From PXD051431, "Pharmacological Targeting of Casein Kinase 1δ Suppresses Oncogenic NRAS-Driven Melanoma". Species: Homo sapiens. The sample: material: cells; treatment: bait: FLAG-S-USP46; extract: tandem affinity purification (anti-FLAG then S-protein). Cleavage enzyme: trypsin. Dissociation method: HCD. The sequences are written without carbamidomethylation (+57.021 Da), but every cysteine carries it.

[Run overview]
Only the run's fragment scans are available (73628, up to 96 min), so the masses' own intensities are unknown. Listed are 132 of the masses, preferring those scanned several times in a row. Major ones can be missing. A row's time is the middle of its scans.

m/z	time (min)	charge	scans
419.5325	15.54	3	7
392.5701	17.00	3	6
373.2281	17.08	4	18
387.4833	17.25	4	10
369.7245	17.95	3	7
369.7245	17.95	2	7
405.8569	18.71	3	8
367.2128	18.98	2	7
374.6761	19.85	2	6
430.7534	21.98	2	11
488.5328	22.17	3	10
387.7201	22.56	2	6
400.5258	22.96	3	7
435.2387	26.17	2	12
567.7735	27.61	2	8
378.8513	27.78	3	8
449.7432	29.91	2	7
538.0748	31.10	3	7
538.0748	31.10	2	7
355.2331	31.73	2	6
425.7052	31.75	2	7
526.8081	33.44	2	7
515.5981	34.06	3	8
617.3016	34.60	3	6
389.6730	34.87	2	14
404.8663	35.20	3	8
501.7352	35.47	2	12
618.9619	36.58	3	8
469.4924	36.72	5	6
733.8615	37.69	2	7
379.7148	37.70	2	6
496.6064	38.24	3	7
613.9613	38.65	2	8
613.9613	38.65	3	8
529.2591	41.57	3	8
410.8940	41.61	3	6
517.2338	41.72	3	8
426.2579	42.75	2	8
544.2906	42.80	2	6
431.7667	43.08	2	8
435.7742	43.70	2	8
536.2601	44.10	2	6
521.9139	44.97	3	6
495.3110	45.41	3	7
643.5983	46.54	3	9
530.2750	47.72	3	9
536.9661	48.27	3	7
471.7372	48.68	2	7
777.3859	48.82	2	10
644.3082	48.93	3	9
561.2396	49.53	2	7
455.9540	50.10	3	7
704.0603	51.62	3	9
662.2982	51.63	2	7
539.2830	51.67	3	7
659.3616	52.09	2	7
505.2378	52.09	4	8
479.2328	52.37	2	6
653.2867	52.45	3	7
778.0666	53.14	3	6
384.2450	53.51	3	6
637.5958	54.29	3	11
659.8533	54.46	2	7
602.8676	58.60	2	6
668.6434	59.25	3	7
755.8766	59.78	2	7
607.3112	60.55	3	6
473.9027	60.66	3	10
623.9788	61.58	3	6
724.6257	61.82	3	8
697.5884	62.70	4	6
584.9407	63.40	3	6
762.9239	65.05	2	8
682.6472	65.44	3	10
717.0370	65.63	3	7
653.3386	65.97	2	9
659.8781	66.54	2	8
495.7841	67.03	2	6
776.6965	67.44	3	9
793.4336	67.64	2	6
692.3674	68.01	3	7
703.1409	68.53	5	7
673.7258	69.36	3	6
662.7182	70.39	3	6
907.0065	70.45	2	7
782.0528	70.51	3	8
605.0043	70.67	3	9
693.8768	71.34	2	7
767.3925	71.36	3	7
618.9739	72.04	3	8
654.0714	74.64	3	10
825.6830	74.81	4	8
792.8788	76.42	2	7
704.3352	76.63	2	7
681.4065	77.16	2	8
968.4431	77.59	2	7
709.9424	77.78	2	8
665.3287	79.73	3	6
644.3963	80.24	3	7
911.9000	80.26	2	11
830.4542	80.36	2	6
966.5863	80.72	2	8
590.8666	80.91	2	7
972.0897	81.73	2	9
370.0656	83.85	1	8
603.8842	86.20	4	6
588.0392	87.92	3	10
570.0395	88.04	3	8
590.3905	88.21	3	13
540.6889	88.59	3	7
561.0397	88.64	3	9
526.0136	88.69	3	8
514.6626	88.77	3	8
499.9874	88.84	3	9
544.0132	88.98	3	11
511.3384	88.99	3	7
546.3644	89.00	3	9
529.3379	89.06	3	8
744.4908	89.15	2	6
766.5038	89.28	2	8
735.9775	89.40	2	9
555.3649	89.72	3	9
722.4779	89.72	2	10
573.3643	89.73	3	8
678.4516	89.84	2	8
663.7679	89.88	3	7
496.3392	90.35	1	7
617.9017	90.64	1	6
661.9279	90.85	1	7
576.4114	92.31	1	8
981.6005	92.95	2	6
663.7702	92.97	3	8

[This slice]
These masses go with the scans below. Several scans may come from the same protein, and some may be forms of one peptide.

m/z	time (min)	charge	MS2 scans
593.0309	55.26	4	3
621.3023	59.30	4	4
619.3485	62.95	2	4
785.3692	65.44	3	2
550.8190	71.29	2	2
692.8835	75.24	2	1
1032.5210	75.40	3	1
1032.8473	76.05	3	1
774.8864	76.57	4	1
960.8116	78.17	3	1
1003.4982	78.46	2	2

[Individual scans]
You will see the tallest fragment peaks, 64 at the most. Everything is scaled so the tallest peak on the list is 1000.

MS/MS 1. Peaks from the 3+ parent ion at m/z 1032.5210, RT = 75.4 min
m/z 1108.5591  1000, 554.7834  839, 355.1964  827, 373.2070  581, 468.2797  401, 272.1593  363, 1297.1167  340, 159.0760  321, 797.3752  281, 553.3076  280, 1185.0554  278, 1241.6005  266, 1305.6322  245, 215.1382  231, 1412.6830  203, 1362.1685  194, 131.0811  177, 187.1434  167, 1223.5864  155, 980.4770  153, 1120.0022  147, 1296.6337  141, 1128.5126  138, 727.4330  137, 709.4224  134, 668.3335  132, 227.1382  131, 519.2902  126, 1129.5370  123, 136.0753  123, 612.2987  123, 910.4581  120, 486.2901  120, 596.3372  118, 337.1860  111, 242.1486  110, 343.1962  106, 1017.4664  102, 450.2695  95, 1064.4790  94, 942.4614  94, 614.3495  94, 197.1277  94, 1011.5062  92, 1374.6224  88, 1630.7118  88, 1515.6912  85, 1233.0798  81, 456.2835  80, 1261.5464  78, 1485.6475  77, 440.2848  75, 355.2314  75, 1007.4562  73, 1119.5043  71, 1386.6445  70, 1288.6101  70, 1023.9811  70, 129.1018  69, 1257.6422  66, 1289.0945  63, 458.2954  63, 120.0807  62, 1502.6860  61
Best match: SALTIQLIQNHFVDEYDPTIEDSYRK
Assignment confidence: 99%
Source protein: GTPase NRas (NRAS, P01111) (or a close relative)
Peak assignments: 120.0807 imm. F, 129.1018 y1-18, 131.0811 a2, 136.0753 imm. Y, 159.0760 b2, 187.1434 internal-LT-28, 197.1277 internal-LT-18, 215.1382 internal-LT, 242.1486 internal-IQ, 272.1593 b3, 343.1962 internal-TIQ, 355.1964 b4-18, 355.2314 internal-IQL, 373.2070 b4, 456.2835 internal-LTIQ, 458.2954 a5, 468.2797 b5-18, 486.2901 b5, 553.3076 y4, 554.7834 y9(2+), 596.3372 b6-18, 612.2987 y10(2+), 614.3495 b6, 668.3335 y5, 709.4224 b7-18, 727.4330 b7, 797.3752 y6, 910.4581 y7, 1007.4562 y16(2+), 1011.5062 y8, 1064.4790 y17(2+), 1108.5591 y9, 1119.5043 y18-18(2+), 1120.0022 y18-17(2+), 1128.5126 y18(2+), 1185.0554 y19(2+), 1223.5864 y10, 1233.0798 y20-17(2+), 1241.6005 y20(2+), 1297.1167 y21-17(2+), 1305.6322 y21(2+), 1362.1685 y22(2+), 1386.6445 y11, 1412.6830 y23(2+), 1515.6912 y12, 1630.7118 y13

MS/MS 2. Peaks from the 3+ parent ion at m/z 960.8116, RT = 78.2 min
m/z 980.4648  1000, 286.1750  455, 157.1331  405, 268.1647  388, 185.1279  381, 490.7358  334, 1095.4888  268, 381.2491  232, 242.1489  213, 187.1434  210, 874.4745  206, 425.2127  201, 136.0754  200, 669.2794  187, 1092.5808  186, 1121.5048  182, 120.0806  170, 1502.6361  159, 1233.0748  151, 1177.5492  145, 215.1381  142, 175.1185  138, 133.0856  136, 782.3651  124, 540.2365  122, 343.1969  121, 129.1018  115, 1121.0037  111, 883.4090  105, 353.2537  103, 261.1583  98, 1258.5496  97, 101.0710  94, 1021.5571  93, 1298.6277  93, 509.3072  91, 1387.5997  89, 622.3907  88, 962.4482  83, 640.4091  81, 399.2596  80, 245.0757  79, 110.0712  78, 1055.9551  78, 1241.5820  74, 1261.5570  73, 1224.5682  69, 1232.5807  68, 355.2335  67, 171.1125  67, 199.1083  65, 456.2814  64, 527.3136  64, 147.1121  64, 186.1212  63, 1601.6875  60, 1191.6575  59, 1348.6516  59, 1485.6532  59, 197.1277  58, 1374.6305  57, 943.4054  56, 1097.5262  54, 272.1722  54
Best match: ALTIQLIQNHFVDEYDPTIEDSYR
Assignment confidence: 99%
Source protein: GTPase NRas (NRAS, P01111) (or a close relative)
Peak assignments: 101.0710 imm. Q, 110.0712 imm. H, 120.0806 imm. F, 136.0754 imm. Y, 157.1331 a2, 171.1125 internal-PT-28, 175.1185 y1, 185.1279 b2, 187.1434 internal-LT-28, 197.1277 internal-LT-18, 199.1083 internal-PT, 215.1381 internal-LT, 242.1489 internal-IQ, 245.0757 internal-DE, 268.1647 b3-18, 286.1750 b3, 343.1969 internal-TIQ, 355.2335 internal-IQL, 381.2491 b4-18, 399.2596 b4, 425.2127 y3, 456.2814 internal-LTIQ, 490.7358 y8(2+), 509.3072 b5-18, 527.3136 b5, 540.2365 y4, 622.3907 b6-18, 640.4091 b6, 669.2794 y5, 782.3651 y6, 883.4090 y7, 943.4054 y15(2+), 962.4482 y8-18, 980.4648 y8, 1055.9551 y17-17(2+), 1095.4888 y9, 1121.0037 y18(2+), 1121.5048 y18(2+)+i, 1177.5492 y19(2+), 1232.5807 y20-18(2+), 1233.0748 y20-17(2+), 1241.5820 y20(2+), 1258.5496 y10, 1348.6516 y22(2+), 1387.5997 y11, 1502.6361 y12, 1601.6875 y13

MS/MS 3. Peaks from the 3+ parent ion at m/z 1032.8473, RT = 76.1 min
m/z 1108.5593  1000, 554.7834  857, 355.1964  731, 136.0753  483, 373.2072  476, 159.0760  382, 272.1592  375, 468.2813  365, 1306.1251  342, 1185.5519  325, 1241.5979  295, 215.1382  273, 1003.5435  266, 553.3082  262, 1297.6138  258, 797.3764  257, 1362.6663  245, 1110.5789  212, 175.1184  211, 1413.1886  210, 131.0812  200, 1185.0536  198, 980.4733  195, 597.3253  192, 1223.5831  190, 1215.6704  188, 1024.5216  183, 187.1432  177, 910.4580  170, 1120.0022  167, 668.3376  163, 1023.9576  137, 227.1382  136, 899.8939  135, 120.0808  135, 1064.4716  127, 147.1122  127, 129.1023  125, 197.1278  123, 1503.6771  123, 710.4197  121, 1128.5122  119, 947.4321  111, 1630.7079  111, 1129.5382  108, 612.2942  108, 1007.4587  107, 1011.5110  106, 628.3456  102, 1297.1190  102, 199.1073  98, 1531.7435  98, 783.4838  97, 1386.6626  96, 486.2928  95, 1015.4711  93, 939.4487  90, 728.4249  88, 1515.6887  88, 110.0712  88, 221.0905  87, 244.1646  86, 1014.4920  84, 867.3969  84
Relative to scan 1, the neutral mass is about 0.98 Da heavier. Recurring here: scan 1's y11, y12, y13, y16(2+), y17(2+), y18(2+), y19(2+) and y20(2+). Shifted by that mass, divided by the ion's charge: that scan's b7 to 728.4249, y21(2+) to 1306.1251, y22(2+) to 1362.6663, y23(2+) to 1413.1886.
Best match: SALTIQ(deam)LIQNHFVDEYDPTIEDSYRK
Assignment confidence: 99%
Source protein: GTPase NRas (NRAS, P01111) (or a close relative)
Peak assignments: 110.0712 imm. H, 120.0808 imm. F, 129.1023 y1-18, 131.0812 a2, 136.0753 imm. Y, 147.1122 y1, 159.0760 b2, 187.1432 internal-LT-28, 197.1278 internal-LT-18, 199.1073 internal-PT, 215.1382 internal-LT, 244.1646 a3, 272.1592 b3, 355.1964 b4-18, 373.2072 b4, 468.2813 b5-18, 486.2928 b5, 553.3082 y4, 554.7834 y9(2+), 597.3253 b6-18, 612.2942 y10(2+), 668.3376 y5, 728.4249 b7, 797.3764 y6, 910.4580 y7, 1007.4587 y16(2+), 1011.5110 y8, 1064.4716 y17(2+), 1108.5593 y9, 1120.0022 y18-17(2+), 1128.5122 y18(2+), 1185.0536 y19(2+), 1185.5519 y19(2+)+i, 1223.5831 y10, 1241.5979 y20(2+), 1297.1190 y21-18(2+), 1297.6138 y21-17(2+), 1306.1251 y21(2+), 1362.6663 y22(2+), 1386.6626 y11, 1413.1886 y23(2+), 1515.6887 y12, 1630.7079 y13

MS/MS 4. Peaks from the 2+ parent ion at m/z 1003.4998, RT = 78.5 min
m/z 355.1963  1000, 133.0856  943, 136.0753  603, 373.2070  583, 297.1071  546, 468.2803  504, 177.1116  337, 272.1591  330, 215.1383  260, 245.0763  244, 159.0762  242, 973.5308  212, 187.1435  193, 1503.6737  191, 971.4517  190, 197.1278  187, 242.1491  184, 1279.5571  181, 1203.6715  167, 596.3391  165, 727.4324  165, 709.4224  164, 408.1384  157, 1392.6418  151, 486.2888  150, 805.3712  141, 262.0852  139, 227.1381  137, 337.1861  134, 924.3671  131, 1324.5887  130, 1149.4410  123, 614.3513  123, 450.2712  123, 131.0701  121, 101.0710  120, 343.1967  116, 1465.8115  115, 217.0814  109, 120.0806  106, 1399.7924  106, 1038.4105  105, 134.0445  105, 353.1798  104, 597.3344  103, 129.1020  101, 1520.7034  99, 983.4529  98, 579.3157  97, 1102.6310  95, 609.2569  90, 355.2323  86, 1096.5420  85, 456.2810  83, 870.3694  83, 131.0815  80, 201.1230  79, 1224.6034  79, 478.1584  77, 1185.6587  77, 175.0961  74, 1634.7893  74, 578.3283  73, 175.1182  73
Against scan 1, this peptide measures about 1089.56 Da lighter. Recurring here: scan 1's b2, b3, b4, b5, b6 and b7.
Best match: SALTIQLIQNHFVDEYD
Assignment confidence: 99%
Source protein: GTPase NRas (NRAS, P01111) (or a close relative)
Peak assignments: 101.0710 imm. Q, 120.0806 imm. F, 131.0815 a2, 134.0445 y1, 136.0753 imm. Y, 159.0762 b2, 187.1435 internal-LT-28, 197.1278 internal-LT-18, 215.1383 internal-LT, 217.0814 internal-DE-28, 242.1491 internal-IQ, 245.0763 internal-DE, 272.1591 b3, 297.1071 y2, 343.1967 internal-TIQ, 355.1963 b4-18, 355.2323 internal-IQL, 373.2070 b4, 408.1384 y3-18, 456.2810 internal-LTIQ, 468.2803 b5-18, 486.2888 b5, 596.3391 b6-18, 614.3513 b6, 709.4224 b7-18, 727.4324 b7, 924.3671 y7, 1038.4105 y8, 1149.4410 y9-17, 1279.5571 y10, 1392.6418 y11, 1465.8115 b13, 1503.6737 y12-17, 1520.7034 y12

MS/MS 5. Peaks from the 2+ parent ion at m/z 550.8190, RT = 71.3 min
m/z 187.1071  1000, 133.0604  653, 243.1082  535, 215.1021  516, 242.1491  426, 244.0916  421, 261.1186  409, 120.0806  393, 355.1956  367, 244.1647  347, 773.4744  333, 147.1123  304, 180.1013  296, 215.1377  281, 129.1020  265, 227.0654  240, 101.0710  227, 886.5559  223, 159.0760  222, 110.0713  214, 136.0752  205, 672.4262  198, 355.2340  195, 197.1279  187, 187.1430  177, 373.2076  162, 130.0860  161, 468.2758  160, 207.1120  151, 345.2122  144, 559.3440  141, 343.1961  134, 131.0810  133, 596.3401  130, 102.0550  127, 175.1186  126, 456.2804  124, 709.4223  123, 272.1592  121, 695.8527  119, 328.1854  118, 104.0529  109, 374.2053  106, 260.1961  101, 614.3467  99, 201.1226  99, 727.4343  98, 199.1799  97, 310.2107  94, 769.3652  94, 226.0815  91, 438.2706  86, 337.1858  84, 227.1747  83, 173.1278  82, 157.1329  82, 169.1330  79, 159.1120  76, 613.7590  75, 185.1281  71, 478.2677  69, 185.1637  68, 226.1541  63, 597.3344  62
Relative to scan 4, the neutral mass is about 905.36 Da lighter. The peaks in common include scan 4's b2, b3, b4, b6 and b7. Moved by the same mass: scan 4's y10 to 374.2053 (y3 here).
Best match: SALTIQLIQN
Assignment confidence: 99%
Source protein: GTPase NRas (NRAS, P01111) (or a close relative)
Peak assignments: 101.0710 imm. Q, 131.0810 a2, 133.0604 y1, 159.0760 b2, 243.1082 y2-18, 244.0916 y2-17, 244.1647 a3, 261.1186 y2, 272.1592 b3, 343.1961 internal-TIQ, 345.2122 a4, 355.1956 b4-18, 355.2340 internal-IQL, 373.2076 b4, 374.2053 y3, 456.2804 internal-LTIQ, 468.2758 b5-18, 596.3401 b6-18, 614.3467 b6, 709.4223 b7-18, 727.4343 b7

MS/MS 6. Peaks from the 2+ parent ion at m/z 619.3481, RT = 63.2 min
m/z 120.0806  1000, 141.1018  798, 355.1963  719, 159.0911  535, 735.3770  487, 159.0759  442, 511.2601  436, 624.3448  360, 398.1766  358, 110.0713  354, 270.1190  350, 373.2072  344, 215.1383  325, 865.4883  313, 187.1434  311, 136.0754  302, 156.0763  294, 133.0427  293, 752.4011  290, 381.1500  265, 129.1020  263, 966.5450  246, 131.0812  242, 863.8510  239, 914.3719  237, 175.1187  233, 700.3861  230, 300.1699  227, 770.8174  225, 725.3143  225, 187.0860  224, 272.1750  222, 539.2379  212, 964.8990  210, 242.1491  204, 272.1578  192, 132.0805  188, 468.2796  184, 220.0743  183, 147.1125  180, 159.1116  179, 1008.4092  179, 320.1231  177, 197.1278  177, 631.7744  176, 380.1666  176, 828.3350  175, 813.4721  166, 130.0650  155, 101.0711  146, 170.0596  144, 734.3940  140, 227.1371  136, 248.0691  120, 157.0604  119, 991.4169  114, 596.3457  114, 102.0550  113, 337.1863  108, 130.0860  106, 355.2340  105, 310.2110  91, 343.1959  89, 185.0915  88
Relative to scan 5, the neutral mass is about 137.06 Da heavier. Recurring here: scan 5's b2, b3 and b4. Shifted by that mass: that scan's y1 to 270.1190 (y2 here), y2 to 398.1766 (y3 here), y3 to 511.2601 (y4 here).
Best match: SALTIQLIQNH
Assignment confidence: 99%
Source protein: GTPase NRas (NRAS, P01111) (or a close relative)
Peak assignments: 101.0711 imm. Q, 110.0713 imm. H, 131.0812 a2, 156.0763 y1, 159.0759 b2, 270.1190 y2, 272.1578 b3, 343.1959 internal-TIQ, 355.1963 b4-18, 355.2340 internal-IQL, 373.2072 b4, 380.1666 y3-18, 381.1500 y3-17, 398.1766 y3, 468.2796 b5-18, 511.2601 y4, 624.3448 y5, 735.3770 y6-17, 752.4011 y6, 865.4883 y7

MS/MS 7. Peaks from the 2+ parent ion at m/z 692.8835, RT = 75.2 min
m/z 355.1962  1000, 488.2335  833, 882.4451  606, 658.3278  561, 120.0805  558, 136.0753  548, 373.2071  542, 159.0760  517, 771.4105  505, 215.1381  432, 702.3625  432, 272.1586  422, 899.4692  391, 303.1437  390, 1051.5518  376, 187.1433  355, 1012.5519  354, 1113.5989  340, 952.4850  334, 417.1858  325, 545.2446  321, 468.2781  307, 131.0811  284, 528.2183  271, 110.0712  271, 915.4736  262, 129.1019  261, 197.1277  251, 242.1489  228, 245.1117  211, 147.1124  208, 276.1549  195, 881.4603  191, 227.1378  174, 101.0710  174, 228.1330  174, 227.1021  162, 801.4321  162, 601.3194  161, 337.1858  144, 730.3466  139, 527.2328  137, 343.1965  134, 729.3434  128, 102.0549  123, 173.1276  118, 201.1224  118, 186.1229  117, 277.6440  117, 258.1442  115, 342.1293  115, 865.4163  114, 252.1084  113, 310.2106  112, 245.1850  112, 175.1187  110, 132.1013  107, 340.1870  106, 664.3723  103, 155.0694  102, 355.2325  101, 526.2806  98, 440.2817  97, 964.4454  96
Against scan 6, the neutral mass is about 147.07 Da heavier. Shared peaks include that scan's b2, b3 and b4. Shifted by that mass: scan 6's y1 to 303.1437 (y2 here), y2 to 417.1858 (y3 here), y3 to 545.2446 (y4 here), y4 to 658.3278 (y5 here), y5 to 771.4105 (y6 here).
Best match: SALTIQLIQNHF
Assignment confidence: 99%
Source protein: GTPase NRas (NRAS, P01111) (or a close relative)
Peak assignments: 101.0710 imm. Q, 110.0712 imm. H, 120.0805 imm. F, 131.0811 a2, 159.0760 b2, 187.1433 internal-LT-28, 197.1277 internal-LT-18, 215.1381 internal-LT, 242.1489 internal-IQ, 252.1084 internal-NH, 272.1586 b3, 303.1437 y2, 343.1965 internal-TIQ, 355.1962 b4-18, 355.2325 internal-IQL, 373.2071 b4, 417.1858 y3, 468.2781 b5-18, 527.2328 y4-18, 528.2183 y4-17, 545.2446 y4, 658.3278 y5, 771.4105 y6, 882.4451 y7-17, 899.4692 y7, 1012.5519 y8, 1113.5989 y9

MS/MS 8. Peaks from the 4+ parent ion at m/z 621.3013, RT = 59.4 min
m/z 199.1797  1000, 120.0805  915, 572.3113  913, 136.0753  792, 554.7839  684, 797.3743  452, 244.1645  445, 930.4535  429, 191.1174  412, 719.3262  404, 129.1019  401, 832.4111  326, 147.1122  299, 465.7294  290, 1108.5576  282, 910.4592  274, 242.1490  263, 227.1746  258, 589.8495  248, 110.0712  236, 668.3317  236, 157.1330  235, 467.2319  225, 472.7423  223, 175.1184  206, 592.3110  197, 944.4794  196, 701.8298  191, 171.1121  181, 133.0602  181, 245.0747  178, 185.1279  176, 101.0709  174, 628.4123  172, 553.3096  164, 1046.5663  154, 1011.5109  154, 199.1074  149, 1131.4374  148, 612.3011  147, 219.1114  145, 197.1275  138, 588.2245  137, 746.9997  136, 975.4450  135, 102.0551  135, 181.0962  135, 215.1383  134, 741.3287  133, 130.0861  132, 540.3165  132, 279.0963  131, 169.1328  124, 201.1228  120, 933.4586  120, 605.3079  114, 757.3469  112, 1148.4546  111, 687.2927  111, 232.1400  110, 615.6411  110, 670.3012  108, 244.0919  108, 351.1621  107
Compared with scan 1, the neutral mass is about 613.37 Da lighter. Shared peaks include that scan's y4, y5, y6, y7, y8, y9, y9(2+) and y10(2+).
Best match: LIQNHFVDEYDPTIEDSYRK
Assignment confidence: 90%
Source protein: GTPase NRas (NRAS, P01111) (or a close relative)
Peak assignments: 101.0709 imm. Q, 102.0551 imm. E, 110.0712 imm. H, 120.0805 imm. F, 129.1019 y1-18, 130.0861 y1-17, 136.0753 imm. Y, 147.1122 y1, 199.1797 a2, 227.1746 b2, 553.3096 y4, 554.7839 y9(2+), 612.3011 y10(2+), 668.3317 y5, 797.3743 y6, 910.4592 y7, 1011.5109 y8, 1108.5576 y9

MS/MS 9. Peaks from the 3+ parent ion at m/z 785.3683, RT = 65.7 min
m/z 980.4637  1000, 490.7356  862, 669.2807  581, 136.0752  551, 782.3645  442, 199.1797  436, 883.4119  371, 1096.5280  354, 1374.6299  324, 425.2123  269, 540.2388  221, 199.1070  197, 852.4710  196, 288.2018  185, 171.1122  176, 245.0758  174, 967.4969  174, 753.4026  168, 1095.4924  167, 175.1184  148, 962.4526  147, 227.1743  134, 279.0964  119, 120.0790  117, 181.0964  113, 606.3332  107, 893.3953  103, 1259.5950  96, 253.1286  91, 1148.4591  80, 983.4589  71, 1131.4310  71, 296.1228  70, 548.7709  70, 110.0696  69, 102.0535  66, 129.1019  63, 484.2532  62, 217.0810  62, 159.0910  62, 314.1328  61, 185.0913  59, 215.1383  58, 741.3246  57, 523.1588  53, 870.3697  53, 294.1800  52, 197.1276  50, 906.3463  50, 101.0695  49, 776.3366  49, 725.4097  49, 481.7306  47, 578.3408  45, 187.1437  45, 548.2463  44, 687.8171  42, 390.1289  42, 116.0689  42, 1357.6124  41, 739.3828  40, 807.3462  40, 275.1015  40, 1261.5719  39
Against scan 8, the neutral mass is about 128.09 Da lighter. Recurring here: scan 8's b2. Moved by the same mass: that scan's y4 to 425.2123 (y3 here), y5 to 540.2388 (y4 here), y6 to 669.2807 (y5 here), y7 to 782.3645 (y6 here), y8 to 883.4119 (y7 here).
Best match: LIQNHFVDEYDPTIEDSYR
Assignment confidence: 99%
Source protein: GTPase NRas (NRAS, P01111) (or a close relative)
Peak assignments: 101.0695 imm. Q, 102.0535 imm. E, 110.0696 imm. H, 120.0790 imm. F, 136.0752 imm. Y, 171.1122 internal-PT-28, 175.1184 y1, 181.0964 internal-PT-18, 187.1437 internal-TI-28, 197.1276 internal-TI-18, 199.1070 internal-PT, 199.1797 a2, 215.1383 internal-TI, 217.0810 internal-DE-28, 227.1743 b2, 245.0758 internal-DE, 279.0964 internal-YD, 296.1228 internal-DPT-18, 314.1328 internal-DPT, 425.2123 y3, 481.7306 y8-18(2+), 484.2532 b8(2+), 490.7356 y8(2+), 540.2388 y4, 548.2463 y9(2+), 548.7709 b9(2+), 578.3408 a5, 606.3332 b5, 669.2807 y5, 687.8171 b11(2+), 725.4097 a6, 753.4026 b6, 782.3645 y6, 852.4710 b7, 883.4119 y7, 962.4526 y8-18, 967.4969 b8, 980.4637 y8, 1095.4924 y9, 1096.5280 b9, 1259.5950 b10, 1374.6299 b11

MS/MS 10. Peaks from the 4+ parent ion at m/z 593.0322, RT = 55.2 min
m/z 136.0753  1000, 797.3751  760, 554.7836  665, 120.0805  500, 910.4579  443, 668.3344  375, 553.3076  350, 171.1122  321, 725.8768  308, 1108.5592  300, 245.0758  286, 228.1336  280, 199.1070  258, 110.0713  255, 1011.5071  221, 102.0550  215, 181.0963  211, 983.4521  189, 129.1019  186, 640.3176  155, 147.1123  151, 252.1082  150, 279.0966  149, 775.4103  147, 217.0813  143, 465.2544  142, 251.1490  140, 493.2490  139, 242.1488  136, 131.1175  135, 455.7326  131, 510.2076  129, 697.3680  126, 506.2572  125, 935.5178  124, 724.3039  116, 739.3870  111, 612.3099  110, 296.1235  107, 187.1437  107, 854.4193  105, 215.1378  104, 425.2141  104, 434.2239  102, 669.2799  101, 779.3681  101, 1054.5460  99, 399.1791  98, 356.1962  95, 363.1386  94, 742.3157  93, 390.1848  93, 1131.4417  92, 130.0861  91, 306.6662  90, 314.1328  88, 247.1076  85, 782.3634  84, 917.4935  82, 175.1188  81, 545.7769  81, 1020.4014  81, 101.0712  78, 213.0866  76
Against scan 8, the neutral mass is about 113.08 Da lighter. Recurring here: that scan's y1, y4, y5, y6, y7, y8, y9 and y9(2+).
Best match: IQNHFVDEYDPTIEDSYRK
Assignment confidence: 99%
Source protein: GTPase NRas (NRAS, P01111) (or a close relative)
Peak assignments: 101.0712 imm. Q, 102.0550 imm. E, 110.0713 imm. H, 120.0805 imm. F, 129.1019 y1-18, 130.0861 y1-17, 136.0753 imm. Y, 147.1123 y1, 171.1122 internal-PT-28, 181.0963 internal-PT-18, 187.1437 internal-TI-28, 199.1070 internal-PT, 213.0866 internal-DP, 215.1378 internal-TI, 217.0813 internal-DE-28, 242.1488 b2, 245.0758 internal-DE, 252.1082 internal-NH, 279.0966 internal-YD, 296.1235 internal-DPT-18, 314.1328 internal-DPT, 390.1848 y6-18(2+), 399.1791 internal-NHF, 455.7326 y7(2+), 465.2544 a4, 493.2490 b4, 506.2572 y8(2+), 545.7769 y9-18(2+), 553.3076 y4, 554.7836 y9(2+), 640.3176 b5, 668.3344 y5, 739.3870 b6, 779.3681 y6-18, 797.3751 y6, 854.4193 b7, 910.4579 y7, 983.4521 b8, 1011.5071 y8, 1108.5592 y9

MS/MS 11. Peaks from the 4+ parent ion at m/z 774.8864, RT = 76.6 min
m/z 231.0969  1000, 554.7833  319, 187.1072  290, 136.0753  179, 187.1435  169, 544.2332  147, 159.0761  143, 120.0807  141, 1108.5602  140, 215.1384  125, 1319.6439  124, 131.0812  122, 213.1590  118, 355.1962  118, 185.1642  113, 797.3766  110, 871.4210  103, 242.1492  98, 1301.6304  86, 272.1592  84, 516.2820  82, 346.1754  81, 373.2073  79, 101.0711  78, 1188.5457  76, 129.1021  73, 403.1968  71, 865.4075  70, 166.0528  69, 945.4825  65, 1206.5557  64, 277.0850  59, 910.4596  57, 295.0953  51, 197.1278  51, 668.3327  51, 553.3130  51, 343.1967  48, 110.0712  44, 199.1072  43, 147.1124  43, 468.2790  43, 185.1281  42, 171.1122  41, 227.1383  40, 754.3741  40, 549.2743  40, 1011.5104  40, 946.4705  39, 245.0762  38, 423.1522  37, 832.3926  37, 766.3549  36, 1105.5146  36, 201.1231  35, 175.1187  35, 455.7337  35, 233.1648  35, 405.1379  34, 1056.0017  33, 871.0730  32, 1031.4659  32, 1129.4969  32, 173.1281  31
Best match: SALTIQLIQNHFVDEYDPTIEDSYRK isolated at M+1
Assignment confidence: 55%
Other candidates: SALTIQLIQN(deam)HFVDEYDPTIEDSYRK [10%]; SALTIQLIQ(deam)NHFVDEYDPTIEDSYRK [10%]; SALTIQ(deam)LIQNHFVDEYDPTIEDSYRK [10%]
Source protein: GTPase NRas (NRAS, P01111) (or a close relative)
Peak assignments for the leading candidate: 101.0711 imm. Q, 110.0712 imm. H, 120.0807 imm. F, 129.1021 y1-18, 131.0812 a2, 136.0753 imm. Y, 147.1124 y1, 159.0761 b2, 272.1592 b3, 343.1967 internal-TIQ, 355.1962 b4-18, 373.2073 b4, 455.7337 y7(2+), 468.2790 b5-18, 553.3130 y4, 554.7833 y9(2+), 668.3327 y5, 797.3766 y6, 910.4596 y7, 1011.5104 y8, 1108.5602 y9, 1206.5557 y10-17

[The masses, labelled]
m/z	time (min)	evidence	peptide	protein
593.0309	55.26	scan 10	IQNHFVDEYDPTIEDSYRK	NRAS (or a close relative)
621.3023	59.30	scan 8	LIQNHFVDEYDPTIEDSYRK	NRAS (or a close relative)
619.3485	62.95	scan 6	SALTIQLIQNH	NRAS (or a close relative)
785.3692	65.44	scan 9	LIQNHFVDEYDPTIEDSYR	NRAS (or a close relative)
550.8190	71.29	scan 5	SALTIQLIQN	NRAS (or a close relative)
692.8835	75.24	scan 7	SALTIQLIQNHF	NRAS (or a close relative)
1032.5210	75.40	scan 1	SALTIQLIQNHFVDEYDPTIEDSYRK	NRAS (or a close relative)
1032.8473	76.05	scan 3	SALTIQ(deam)LIQNHFVDEYDPTIEDSYRK	NRAS (or a close relative)
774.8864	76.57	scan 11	SALTIQLIQNHFVDEYDPTIEDSYRK isolated at M+1 (modification uncertain)	NRAS (or a close relative)
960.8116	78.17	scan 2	ALTIQLIQNHFVDEYDPTIEDSYR	NRAS (or a close relative)
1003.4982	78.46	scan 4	SALTIQLIQNHFVDEYD	NRAS (or a close relative)

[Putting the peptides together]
- Scans 1, 2, 3, 4, 5, 6, 7, 8, 9, 10 and 11: 9 peptides of GTPase NRas (NRAS, P01111). These scans cover residues 17-42 of its 189 residues. Each could also come from a close relative.